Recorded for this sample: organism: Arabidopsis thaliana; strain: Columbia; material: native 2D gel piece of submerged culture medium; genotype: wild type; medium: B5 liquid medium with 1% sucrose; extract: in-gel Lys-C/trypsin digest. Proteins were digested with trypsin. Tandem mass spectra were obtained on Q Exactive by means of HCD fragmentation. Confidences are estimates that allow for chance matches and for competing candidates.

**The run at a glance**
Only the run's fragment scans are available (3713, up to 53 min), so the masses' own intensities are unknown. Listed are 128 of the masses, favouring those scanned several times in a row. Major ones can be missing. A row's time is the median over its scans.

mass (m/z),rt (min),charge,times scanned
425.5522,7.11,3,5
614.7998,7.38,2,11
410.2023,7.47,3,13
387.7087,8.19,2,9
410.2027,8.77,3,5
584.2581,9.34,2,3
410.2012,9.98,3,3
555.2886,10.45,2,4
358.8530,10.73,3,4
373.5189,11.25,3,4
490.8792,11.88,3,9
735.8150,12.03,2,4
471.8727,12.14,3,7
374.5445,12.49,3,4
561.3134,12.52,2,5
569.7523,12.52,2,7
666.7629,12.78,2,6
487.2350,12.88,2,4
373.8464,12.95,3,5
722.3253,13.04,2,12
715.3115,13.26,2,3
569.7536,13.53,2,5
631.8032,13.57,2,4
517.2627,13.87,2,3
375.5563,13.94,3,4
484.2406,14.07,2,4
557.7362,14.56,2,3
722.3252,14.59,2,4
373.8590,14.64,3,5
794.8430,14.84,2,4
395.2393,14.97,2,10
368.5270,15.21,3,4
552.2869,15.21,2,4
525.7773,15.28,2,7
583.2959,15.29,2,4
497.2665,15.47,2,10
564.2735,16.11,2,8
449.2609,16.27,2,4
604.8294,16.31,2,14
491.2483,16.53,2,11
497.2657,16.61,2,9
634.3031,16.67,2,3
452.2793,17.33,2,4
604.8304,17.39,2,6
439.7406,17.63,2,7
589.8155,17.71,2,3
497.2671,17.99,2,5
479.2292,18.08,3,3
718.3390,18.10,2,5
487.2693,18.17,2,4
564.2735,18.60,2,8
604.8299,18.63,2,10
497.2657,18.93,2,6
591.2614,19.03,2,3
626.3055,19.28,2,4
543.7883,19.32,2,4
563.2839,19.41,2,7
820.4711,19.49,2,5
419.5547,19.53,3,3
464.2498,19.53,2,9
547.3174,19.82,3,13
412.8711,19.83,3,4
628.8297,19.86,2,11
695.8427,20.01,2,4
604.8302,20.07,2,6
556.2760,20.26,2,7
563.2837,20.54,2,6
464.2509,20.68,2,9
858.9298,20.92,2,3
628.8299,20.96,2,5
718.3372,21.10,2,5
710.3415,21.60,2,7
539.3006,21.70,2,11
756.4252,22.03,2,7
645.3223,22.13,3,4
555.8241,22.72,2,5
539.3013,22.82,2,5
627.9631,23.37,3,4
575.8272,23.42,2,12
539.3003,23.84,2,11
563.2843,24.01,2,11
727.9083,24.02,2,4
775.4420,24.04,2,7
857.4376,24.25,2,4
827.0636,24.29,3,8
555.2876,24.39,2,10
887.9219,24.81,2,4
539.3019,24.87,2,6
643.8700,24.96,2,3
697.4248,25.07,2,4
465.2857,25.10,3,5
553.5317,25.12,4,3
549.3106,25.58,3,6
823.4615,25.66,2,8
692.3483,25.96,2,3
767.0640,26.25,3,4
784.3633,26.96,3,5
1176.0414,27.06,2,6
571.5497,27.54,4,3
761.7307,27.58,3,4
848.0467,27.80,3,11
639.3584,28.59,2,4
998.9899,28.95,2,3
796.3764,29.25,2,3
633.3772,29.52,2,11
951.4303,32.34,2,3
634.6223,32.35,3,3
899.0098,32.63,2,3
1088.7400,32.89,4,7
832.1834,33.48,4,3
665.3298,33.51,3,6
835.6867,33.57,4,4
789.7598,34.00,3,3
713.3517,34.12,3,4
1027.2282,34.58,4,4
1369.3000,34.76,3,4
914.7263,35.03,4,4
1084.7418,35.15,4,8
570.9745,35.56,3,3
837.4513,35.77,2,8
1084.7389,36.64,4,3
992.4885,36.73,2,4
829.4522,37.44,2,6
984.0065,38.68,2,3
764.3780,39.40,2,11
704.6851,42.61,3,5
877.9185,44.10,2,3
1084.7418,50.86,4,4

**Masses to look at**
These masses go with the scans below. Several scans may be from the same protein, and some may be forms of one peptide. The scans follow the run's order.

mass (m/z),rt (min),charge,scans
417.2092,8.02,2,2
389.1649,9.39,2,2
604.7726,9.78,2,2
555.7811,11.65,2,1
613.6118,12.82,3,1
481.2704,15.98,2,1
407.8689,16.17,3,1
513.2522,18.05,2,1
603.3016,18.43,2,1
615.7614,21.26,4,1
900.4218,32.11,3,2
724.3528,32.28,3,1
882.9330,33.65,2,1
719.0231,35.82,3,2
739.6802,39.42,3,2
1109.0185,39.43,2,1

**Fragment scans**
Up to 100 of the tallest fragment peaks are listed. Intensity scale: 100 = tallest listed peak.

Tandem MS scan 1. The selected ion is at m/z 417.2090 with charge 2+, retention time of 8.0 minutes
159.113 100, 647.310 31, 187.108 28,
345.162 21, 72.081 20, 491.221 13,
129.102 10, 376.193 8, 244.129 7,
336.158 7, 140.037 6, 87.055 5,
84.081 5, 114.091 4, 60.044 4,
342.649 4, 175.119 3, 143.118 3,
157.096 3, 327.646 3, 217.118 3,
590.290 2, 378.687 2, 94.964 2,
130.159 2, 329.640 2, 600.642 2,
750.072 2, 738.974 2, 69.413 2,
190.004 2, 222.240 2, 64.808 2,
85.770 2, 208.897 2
Proposed peptide: SVGVDSNR (prob. 99%)
From: Maltase (AT9943_LOCUS18913, A0A7G2FDZ4, Arabidopsis thaliana)
Ions assigned: 60.044 [a1] | 72.081 [immonium V] | 87.055 [immonium N] | 129.102 [internal VG-28] | 157.096 [internal VG] | 159.113 [a2] | 175.119 [y1] | 187.108 [b2] | 244.129 [b3] | 376.193 [y3] | 491.221 [y4] | 590.290 [y5] | 647.310 [y6]

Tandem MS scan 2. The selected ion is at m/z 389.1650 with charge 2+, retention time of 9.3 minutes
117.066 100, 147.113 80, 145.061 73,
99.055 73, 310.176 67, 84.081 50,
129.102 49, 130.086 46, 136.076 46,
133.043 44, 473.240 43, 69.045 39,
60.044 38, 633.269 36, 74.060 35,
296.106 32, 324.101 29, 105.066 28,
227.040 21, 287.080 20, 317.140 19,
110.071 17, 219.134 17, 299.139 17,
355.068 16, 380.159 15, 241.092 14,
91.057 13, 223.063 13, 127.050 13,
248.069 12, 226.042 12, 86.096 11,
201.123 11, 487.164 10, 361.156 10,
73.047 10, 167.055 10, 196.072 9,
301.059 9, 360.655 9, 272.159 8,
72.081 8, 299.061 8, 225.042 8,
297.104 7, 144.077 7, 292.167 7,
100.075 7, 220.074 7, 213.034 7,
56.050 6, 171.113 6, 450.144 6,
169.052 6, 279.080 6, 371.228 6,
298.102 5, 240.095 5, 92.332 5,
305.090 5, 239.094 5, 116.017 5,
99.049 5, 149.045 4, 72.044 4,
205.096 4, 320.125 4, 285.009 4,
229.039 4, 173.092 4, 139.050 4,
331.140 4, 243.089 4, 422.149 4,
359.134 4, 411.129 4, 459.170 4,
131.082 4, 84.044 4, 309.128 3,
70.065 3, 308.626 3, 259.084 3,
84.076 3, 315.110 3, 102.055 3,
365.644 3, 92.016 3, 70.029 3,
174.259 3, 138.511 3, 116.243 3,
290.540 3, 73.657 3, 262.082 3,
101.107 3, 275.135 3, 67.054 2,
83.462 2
Proposed peptide: unassigned

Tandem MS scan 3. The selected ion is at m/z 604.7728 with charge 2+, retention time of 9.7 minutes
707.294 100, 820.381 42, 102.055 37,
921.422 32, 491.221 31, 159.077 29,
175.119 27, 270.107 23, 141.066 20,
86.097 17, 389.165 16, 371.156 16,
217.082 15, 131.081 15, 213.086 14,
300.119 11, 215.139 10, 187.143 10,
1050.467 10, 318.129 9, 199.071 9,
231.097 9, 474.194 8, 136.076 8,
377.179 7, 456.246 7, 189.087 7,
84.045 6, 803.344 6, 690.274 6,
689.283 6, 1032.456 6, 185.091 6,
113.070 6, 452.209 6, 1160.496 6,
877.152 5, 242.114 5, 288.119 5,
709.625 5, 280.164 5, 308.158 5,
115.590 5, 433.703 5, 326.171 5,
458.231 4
Proposed peptide: ASETLTDNSDR (prob. 99%)
From: Uncharacterized GPI-anchored protein At1g61900 (At1g61900, Q8GUI4, Arabidopsis thaliana)
Ions assigned: 84.045 [immonium E-18] | 86.097 [immonium L/I] | 102.055 [immonium E] | 131.081 [a2] | 141.066 [b2-18] | 159.077 [b2] | 175.119 [y1] | 187.143 [internal TL-28] | 189.087 [internal SE-28] | 199.071 [internal SE-18] | 213.086 [internal ET-18] | 215.139 [internal TL] | 217.082 [internal SE] | 231.097 [internal ET] | 270.107 [b3-18] | 288.119 [b3] | 300.119 [internal SET-18] | 318.129 [internal SET] | 371.156 [b4-18] | 377.179 [y3] | 389.165 [b4] | 452.209 [y8-18^2+] | 474.194 [y4-17] | 491.221 [y4] | 689.283 [y6-18] | 690.274 [y6-17] | 707.294 [y6] | 803.344 [y7-17] | 820.381 [y7] | 921.422 [y8] | 1032.456 [y9-18] | 1050.467 [y9]

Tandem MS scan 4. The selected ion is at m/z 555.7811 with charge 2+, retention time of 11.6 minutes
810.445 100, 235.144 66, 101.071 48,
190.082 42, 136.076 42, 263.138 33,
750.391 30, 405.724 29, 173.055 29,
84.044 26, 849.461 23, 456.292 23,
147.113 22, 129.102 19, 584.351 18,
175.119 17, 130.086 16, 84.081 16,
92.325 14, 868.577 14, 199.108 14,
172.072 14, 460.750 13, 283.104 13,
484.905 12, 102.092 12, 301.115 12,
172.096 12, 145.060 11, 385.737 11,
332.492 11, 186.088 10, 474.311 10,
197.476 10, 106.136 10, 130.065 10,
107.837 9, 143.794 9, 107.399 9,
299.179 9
Proposed peptide: unknown

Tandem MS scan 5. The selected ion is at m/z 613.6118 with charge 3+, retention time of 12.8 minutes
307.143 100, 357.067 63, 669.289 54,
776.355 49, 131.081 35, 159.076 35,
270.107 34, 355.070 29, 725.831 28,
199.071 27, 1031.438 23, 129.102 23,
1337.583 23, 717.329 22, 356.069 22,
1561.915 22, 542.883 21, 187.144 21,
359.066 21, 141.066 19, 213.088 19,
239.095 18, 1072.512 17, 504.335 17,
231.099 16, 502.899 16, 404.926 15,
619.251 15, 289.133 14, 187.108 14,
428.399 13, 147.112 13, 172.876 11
Proposed peptide: ASETLTDNSDRINDC[+57.0215]K (prob. 90%)
From: Uncharacterized GPI-anchored protein At1g61900 (At1g61900, Q8GUI4, Arabidopsis thaliana)
Ions assigned: 129.102 [y1-18] | 131.081 [a2] | 141.066 [b2-18] | 147.112 [y1] | 159.076 [b2] | 213.088 [internal ET-18] | 231.099 [internal ET] | 270.107 [b3-18] | 289.133 [y2-18] | 307.143 [y2] | 669.289 [y11^2+] | 725.831 [y12^2+] | 776.355 [y13^2+] | 1337.583 [y11]

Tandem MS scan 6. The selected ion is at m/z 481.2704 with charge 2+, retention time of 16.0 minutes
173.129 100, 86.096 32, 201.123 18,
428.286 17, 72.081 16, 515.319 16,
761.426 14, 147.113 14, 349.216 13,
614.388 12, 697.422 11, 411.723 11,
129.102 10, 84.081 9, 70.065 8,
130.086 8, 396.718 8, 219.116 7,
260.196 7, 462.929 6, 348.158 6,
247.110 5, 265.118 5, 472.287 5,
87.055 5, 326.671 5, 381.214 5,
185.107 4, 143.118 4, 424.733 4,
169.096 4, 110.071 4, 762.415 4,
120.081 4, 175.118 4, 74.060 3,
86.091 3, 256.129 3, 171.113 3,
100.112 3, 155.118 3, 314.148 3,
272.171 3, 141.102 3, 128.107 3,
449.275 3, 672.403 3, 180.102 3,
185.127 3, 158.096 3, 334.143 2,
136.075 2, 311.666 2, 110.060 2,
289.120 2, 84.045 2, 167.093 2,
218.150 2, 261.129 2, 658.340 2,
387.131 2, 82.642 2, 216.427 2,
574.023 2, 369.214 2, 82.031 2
Proposed peptide: SIM[+15.9949]VSPALK (prob. 90%)
From: Maltase (AT9943_LOCUS18913, A0A7G2FDZ4, Arabidopsis thaliana)
Ions assigned: 70.065 [immonium P] | 72.081 [immonium V] | 84.081 [immonium K-17] | 86.096 [immonium L/I] | 129.102 [y1-18] | 130.086 [y1-17] | 141.102 [internal PA-28] | 147.113 [y1] | 169.096 [internal PA] | 173.129 [a2] | 185.127 [internal AL] | 201.123 [b2] | 219.116 [internal M[+15.9949]V-28] | 247.110 [internal M[+15.9949]V] | 256.129 [internal SPA] | 260.196 [y2] | 261.129 [internal IM[+15.9949]] | 334.143 [internal M[+15.9949]VS] | 348.158 [b3] | 349.216 [y7-64^2+] | 369.214 [internal SPAL] | 381.214 [y7^2+] | 428.286 [y4] | 449.275 [precursor-64^2+] | 515.319 [y5] | 614.388 [y6] | 697.422 [y7-64] | 761.426 [y7]

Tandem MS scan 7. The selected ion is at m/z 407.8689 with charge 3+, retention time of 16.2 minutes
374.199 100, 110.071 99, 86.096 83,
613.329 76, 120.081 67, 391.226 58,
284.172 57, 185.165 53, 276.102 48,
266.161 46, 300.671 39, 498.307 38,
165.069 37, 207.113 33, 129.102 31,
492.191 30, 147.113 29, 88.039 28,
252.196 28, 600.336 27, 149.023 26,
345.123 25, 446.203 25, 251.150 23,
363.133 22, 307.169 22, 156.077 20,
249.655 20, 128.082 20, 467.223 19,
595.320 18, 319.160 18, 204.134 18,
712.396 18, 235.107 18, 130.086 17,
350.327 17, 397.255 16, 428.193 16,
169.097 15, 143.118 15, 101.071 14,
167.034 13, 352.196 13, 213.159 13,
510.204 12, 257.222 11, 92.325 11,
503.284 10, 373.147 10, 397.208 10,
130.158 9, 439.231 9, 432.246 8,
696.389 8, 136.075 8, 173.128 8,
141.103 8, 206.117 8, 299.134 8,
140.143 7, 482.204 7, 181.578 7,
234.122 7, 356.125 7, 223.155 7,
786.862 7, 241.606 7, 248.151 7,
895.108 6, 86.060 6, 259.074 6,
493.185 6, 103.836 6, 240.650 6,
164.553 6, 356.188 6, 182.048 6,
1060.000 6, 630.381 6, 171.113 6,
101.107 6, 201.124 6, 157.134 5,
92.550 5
Proposed peptide: M[+15.9949]QSFVDTLHK (prob. 99%)
From: Maltase (AT9943_LOCUS18913, A0A7G2FDZ4, Arabidopsis thaliana)
Ions assigned: 86.096 [immonium L/I] | 88.039 [immonium D] | 101.071 [immonium Q] | 101.107 [immonium K] | 110.071 [immonium H] | 120.081 [immonium F] | 129.102 [y1-18] | 130.086 [y1-17] | 147.113 [y1] | 207.113 [internal SF-28] | 223.155 [internal LH-28] | 235.107 [internal SF] | 240.650 [y4-18^2+] | 249.655 [y4^2+] | 251.150 [internal LH] | 259.074 [b2-17] | 266.161 [y2-18] | 276.102 [b2] | 284.172 [y2] | 299.134 [b3-64] | 307.169 [y5^2+] | 345.123 [b3-18] | 352.196 [internal TLH] | 363.133 [b3] | 397.255 [y3] | 446.203 [b4-64] | 467.223 [internal DTLH] | 482.204 [a4] | 492.191 [b4-18] | 498.307 [y4] | 510.204 [b4] | 595.320 [y5-18] | 613.329 [y5] | 712.396 [y6]

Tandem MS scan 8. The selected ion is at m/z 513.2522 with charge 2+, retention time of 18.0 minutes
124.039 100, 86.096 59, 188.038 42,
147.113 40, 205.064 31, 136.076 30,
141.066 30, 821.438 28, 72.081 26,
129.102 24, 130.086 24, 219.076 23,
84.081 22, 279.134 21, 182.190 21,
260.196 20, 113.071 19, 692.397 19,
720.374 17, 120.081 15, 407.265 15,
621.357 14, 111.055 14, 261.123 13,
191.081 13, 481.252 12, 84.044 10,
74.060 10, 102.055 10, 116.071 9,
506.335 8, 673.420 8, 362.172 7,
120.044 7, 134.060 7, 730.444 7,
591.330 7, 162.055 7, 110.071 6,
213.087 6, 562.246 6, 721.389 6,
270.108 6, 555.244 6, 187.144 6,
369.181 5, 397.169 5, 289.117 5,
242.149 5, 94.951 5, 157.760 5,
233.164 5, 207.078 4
Proposed peptide: GM[+15.9949]EADVFIK (prob. 99%)
From: Maltase (AT9943_LOCUS18913, A0A7G2FDZ4, Arabidopsis thaliana)
Ions assigned: 72.081 [immonium V] | 84.044 [immonium E-18] | 84.081 [immonium K-17] | 86.096 [immonium L/I] | 102.055 [immonium E] | 120.081 [immonium F] | 129.102 [y1-18] | 130.086 [y1-17] | 141.066 [b2-64] | 147.113 [y1] | 205.064 [b2] | 260.196 [y2] | 270.108 [b3-64] | 362.172 [internal DVF] | 407.265 [y3] | 481.252 [precursor-64^2+] | 506.335 [y4] | 555.244 [b6-64] | 621.357 [y5] | 692.397 [y6] | 821.438 [y7]

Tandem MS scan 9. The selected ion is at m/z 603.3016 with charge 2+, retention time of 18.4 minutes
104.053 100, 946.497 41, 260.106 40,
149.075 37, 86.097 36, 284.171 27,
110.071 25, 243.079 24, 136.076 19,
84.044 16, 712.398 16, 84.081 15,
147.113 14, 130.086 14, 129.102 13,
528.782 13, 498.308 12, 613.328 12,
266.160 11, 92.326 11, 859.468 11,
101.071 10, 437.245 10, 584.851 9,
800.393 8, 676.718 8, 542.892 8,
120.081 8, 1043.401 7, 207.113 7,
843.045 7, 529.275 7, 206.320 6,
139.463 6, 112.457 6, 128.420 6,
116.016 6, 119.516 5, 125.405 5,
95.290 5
Against scan 7, this peptide measures about 16.00 Da lighter. Shared peaks include scan 7's y1, y2, y4, y5 and y6. Moved by the same mass: scan 7's b2 to 260.106.
Proposed peptide: MQSFVDTLHK (prob. 99%)
From: Maltase (AT9943_LOCUS18913, A0A7G2FDZ4, Arabidopsis thaliana)
Ions assigned: 84.044 [immonium Q-17] | 84.081 [immonium K-17] | 86.097 [immonium L/I] | 101.071 [immonium Q] | 104.053 [immonium M] | 110.071 [immonium H] | 120.081 [immonium F] | 129.102 [y1-18] | 130.086 [y1-17] | 147.113 [y1] | 243.079 [b2-17] | 260.106 [b2] | 266.160 [y2-18] | 284.171 [y2] | 498.308 [y4] | 528.782 [y9-18^2+] | 613.328 [y5] | 712.398 [y6] | 859.468 [y7] | 946.497 [y8]

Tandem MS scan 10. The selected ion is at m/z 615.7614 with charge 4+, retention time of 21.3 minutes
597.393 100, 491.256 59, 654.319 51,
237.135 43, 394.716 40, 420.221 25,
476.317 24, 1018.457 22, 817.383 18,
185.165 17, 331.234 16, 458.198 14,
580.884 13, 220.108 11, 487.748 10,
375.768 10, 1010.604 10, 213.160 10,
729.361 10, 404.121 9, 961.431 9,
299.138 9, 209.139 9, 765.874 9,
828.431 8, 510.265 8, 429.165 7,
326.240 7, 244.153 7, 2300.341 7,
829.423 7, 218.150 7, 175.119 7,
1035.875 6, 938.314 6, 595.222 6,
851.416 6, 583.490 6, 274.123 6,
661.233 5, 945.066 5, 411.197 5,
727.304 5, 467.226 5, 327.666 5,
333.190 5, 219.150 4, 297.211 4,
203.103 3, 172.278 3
Proposed peptide: no confident match

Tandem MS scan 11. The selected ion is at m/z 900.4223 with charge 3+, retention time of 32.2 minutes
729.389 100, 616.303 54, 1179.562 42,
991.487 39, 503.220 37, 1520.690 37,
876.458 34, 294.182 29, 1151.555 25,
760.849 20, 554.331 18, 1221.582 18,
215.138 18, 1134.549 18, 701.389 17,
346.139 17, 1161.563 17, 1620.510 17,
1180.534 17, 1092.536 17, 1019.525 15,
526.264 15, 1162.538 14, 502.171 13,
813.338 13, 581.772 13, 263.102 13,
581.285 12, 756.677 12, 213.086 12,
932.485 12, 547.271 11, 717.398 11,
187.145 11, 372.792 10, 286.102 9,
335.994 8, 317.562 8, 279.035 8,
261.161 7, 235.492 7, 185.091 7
Proposed peptide: RSSGDILFDTSPDSSDSNTYFIFK (prob. 99%)
From: Maltase (AT9943_LOCUS18913, A0A7G2FDZ4, Arabidopsis thaliana)
Ions assigned: 185.091 [internal SP] | 213.086 [internal PD] | 261.161 [internal LF] | 263.102 [internal FD] | 294.182 [y2] | 503.220 [b5] | 554.331 [y4] | 581.285 [b11-18^2+] | 581.772 [b11-17^2+] | 616.303 [b6] | 717.398 [y5] | 729.389 [b7] | 760.849 [y13^2+] | 876.458 [b8] | 932.485 [y7] | 991.487 [b9] | 1019.525 [y8] | 1092.536 [b10] | 1134.549 [y9] | 1161.563 [b11-18] | 1162.538 [b11-17] | 1179.562 [b11] | 1221.582 [y10] | 1520.690 [y13]

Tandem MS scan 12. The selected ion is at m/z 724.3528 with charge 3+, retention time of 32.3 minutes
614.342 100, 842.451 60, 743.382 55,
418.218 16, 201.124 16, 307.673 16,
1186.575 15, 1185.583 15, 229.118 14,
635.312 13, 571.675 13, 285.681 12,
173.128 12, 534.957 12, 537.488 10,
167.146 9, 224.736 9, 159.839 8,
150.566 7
Proposed peptide: TVFM[+15.9949]QSYIDEVVEPVGWR (prob. 90%)
From: Probable pectinesterase/pectinesterase inhibitor 41 (PME41, Q8RXK7, Arabidopsis thaliana)
Ions assigned: 173.128 [a2] | 201.124 [b2] | 229.118 [internal ID] | 307.673 [y5^2+] | 418.218 [y3] | 614.342 [y5] | 743.382 [y6] | 842.451 [y7] | 1185.583 [y10]

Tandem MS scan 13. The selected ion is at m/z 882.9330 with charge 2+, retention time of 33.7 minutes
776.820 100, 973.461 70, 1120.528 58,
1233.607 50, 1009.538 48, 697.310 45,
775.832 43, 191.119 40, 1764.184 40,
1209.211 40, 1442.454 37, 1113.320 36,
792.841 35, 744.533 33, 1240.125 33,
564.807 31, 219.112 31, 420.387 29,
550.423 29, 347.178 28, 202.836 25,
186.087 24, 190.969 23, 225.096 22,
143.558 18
Proposed peptide: AFQNALFYLNSFSDK (prob. 90%)
From: hypothetical protein (At3g62110, A0A654FJY5, Arabidopsis thaliana)
Ions assigned: 191.119 [a2] | 219.112 [b2] | 697.310 [y6] | 973.461 [y8] | 1120.528 [y9] | 1233.607 [y10]

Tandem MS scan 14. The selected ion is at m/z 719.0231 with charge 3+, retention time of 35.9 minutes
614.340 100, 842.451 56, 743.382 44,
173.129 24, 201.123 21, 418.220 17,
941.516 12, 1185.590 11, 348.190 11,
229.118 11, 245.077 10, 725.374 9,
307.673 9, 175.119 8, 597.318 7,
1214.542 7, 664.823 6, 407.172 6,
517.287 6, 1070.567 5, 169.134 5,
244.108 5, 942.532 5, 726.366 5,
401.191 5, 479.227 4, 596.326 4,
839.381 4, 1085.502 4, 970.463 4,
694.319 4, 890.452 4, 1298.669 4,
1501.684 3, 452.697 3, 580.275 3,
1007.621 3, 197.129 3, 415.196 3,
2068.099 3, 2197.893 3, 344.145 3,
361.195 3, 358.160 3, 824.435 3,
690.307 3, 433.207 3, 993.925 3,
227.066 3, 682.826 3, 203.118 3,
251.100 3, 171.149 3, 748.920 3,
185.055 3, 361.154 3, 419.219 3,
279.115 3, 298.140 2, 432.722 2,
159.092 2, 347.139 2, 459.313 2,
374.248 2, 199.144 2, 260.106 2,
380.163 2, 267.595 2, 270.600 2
Compared with scan 12, this peptide measures about 15.99 Da lighter. Shared peaks include that scan's b2, y3, y5, y5^2+, y6, y7 and y10.
Proposed peptide: TVFMQSYIDEVVEPVGWR (prob. 99%)
From: Probable pectinesterase/pectinesterase inhibitor 41 (PME41, Q8RXK7, Arabidopsis thaliana)
Ions assigned: 159.092 [immonium W] | 169.134 [internal PV-28] | 171.149 [internal VV-28] | 173.129 [a2] | 175.119 [y1] | 197.129 [internal PV] | 199.144 [internal VV] | 201.123 [b2] | 227.066 [internal DE-18] | 229.118 [internal ID] | 244.108 [internal GW] | 245.077 [internal DE] | 251.100 [internal SY] | 260.106 [internal MQ] | 279.115 [internal FM] | 307.673 [y5^2+] | 344.145 [internal DEV] | 347.139 [internal MQS] | 348.190 [b3] | 358.160 [internal IDE] | 361.195 [y2] | 401.191 [y3-17] | 407.172 [internal FMQ] | 418.220 [y3] | 479.227 [b4] | 517.287 [y4] | 597.318 [y5-17] | 614.340 [y5] | 694.319 [b6] | 725.374 [y6-18] | 726.366 [y6-17] | 743.382 [y6] | 824.435 [y7-18] | 839.381 [b7-18] | 842.451 [y7] | 941.516 [y8] | 970.463 [b8] | 1070.567 [y9] | 1085.502 [b9] | 1185.590 [y10] | 1214.542 [b10] | 1298.669 [y11]

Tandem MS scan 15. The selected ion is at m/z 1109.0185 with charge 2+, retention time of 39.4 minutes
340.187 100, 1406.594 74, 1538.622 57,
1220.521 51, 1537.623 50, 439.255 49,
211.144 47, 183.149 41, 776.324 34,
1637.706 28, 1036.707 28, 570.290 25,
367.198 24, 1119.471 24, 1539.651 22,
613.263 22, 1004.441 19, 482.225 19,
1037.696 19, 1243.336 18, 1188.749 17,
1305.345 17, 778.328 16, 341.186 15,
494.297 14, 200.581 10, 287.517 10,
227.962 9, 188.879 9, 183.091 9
Proposed peptide: AGIPLEVMWTDIDYMDGYK (prob. 99%)
From: Maltase (AT9943_LOCUS18913, A0A7G2FDZ4, Arabidopsis thaliana)
Ions assigned: 340.187 [internal PLE] | 367.198 [y3] | 439.255 [internal PLEV] | 482.225 [y4] | 613.263 [y5] | 776.324 [y6] | 1004.441 [y8] | 1119.471 [y9] | 1220.521 [y10] | 1406.594 [y11] | 1537.623 [y12] | 1538.622 [y12 iso1]

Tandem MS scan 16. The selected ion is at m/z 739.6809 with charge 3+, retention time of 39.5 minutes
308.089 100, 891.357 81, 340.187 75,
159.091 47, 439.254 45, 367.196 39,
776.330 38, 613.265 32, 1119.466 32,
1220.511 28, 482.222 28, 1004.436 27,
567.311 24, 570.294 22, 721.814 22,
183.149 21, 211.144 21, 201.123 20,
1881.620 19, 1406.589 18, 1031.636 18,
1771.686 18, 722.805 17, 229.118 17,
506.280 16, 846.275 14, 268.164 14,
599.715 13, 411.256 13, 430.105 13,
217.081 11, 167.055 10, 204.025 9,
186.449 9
Same neutral mass as scan 15, in a different charge state and at about the same time. Recurring here: that scan's y3, y4, y5, y6, y8, y9, y10 and y11.
Proposed peptide: AGIPLEVMWTDIDYMDGYK (prob. 99%)
From: Maltase (AT9943_LOCUS18913, A0A7G2FDZ4, Arabidopsis thaliana)
Ions assigned: 159.091 [immonium W] | 268.164 [internal GIP] | 340.187 [internal PLE] | 367.196 [y3] | 439.254 [internal PLEV] | 482.222 [y4] | 570.294 [internal PLEVM] | 613.265 [y5] | 776.330 [y6] | 891.357 [y7] | 1004.436 [y8] | 1119.466 [y9] | 1220.511 [y10] | 1406.589 [y11]

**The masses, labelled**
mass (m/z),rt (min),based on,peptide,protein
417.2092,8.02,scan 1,SVGVDSNR,Maltase (A0A7G2FDZ4)
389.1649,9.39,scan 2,unassigned,-
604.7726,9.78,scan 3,ASETLTDNSDR,At1g61900
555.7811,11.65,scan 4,unassigned,-
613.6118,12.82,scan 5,ASETLTDNSDRINDC[+57.0215]K,At1g61900
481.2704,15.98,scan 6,SIM[+15.9949]VSPALK,Maltase (A0A7G2FDZ4)
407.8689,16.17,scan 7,M[+15.9949]QSFVDTLHK,Maltase (A0A7G2FDZ4)
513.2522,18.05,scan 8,GM[+15.9949]EADVFIK,Maltase (A0A7G2FDZ4)
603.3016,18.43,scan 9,MQSFVDTLHK,Maltase (A0A7G2FDZ4)
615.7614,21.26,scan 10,unassigned,-
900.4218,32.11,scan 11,RSSGDILFDTSPDSSDSNTYFIFK,Maltase (A0A7G2FDZ4)
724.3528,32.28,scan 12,TVFM[+15.9949]QSYIDEVVEPVGWR,PME41
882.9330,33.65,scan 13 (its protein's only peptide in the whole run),AFQNALFYLNSFSDK,hypothetical protein (A0A654FJY5) (rests on one peptide)
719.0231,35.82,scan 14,TVFMQSYIDEVVEPVGWR,PME41
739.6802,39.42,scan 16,AGIPLEVMWTDIDYMDGYK,Maltase (A0A7G2FDZ4)
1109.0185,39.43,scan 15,AGIPLEVMWTDIDYMDGYK,Maltase (A0A7G2FDZ4)

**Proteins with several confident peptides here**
- Scans 1, 6, 7, 8, 9, 11, 15 and 16: 6 peptides of Maltase (AT9943_LOCUS18913, A0A7G2FDZ4, Arabidopsis thaliana). These scans cover residues 465-472, 576-599, 759-777, 791-800, 825-833 and 1112-1120 of its 1324 residues.
- Scans 3 and 5: 2 peptides of Uncharacterized GPI-anchored protein At1g61900 (At1g61900, Q8GUI4, Arabidopsis thaliana). These scans cover residues 215-230 of its 433 residues.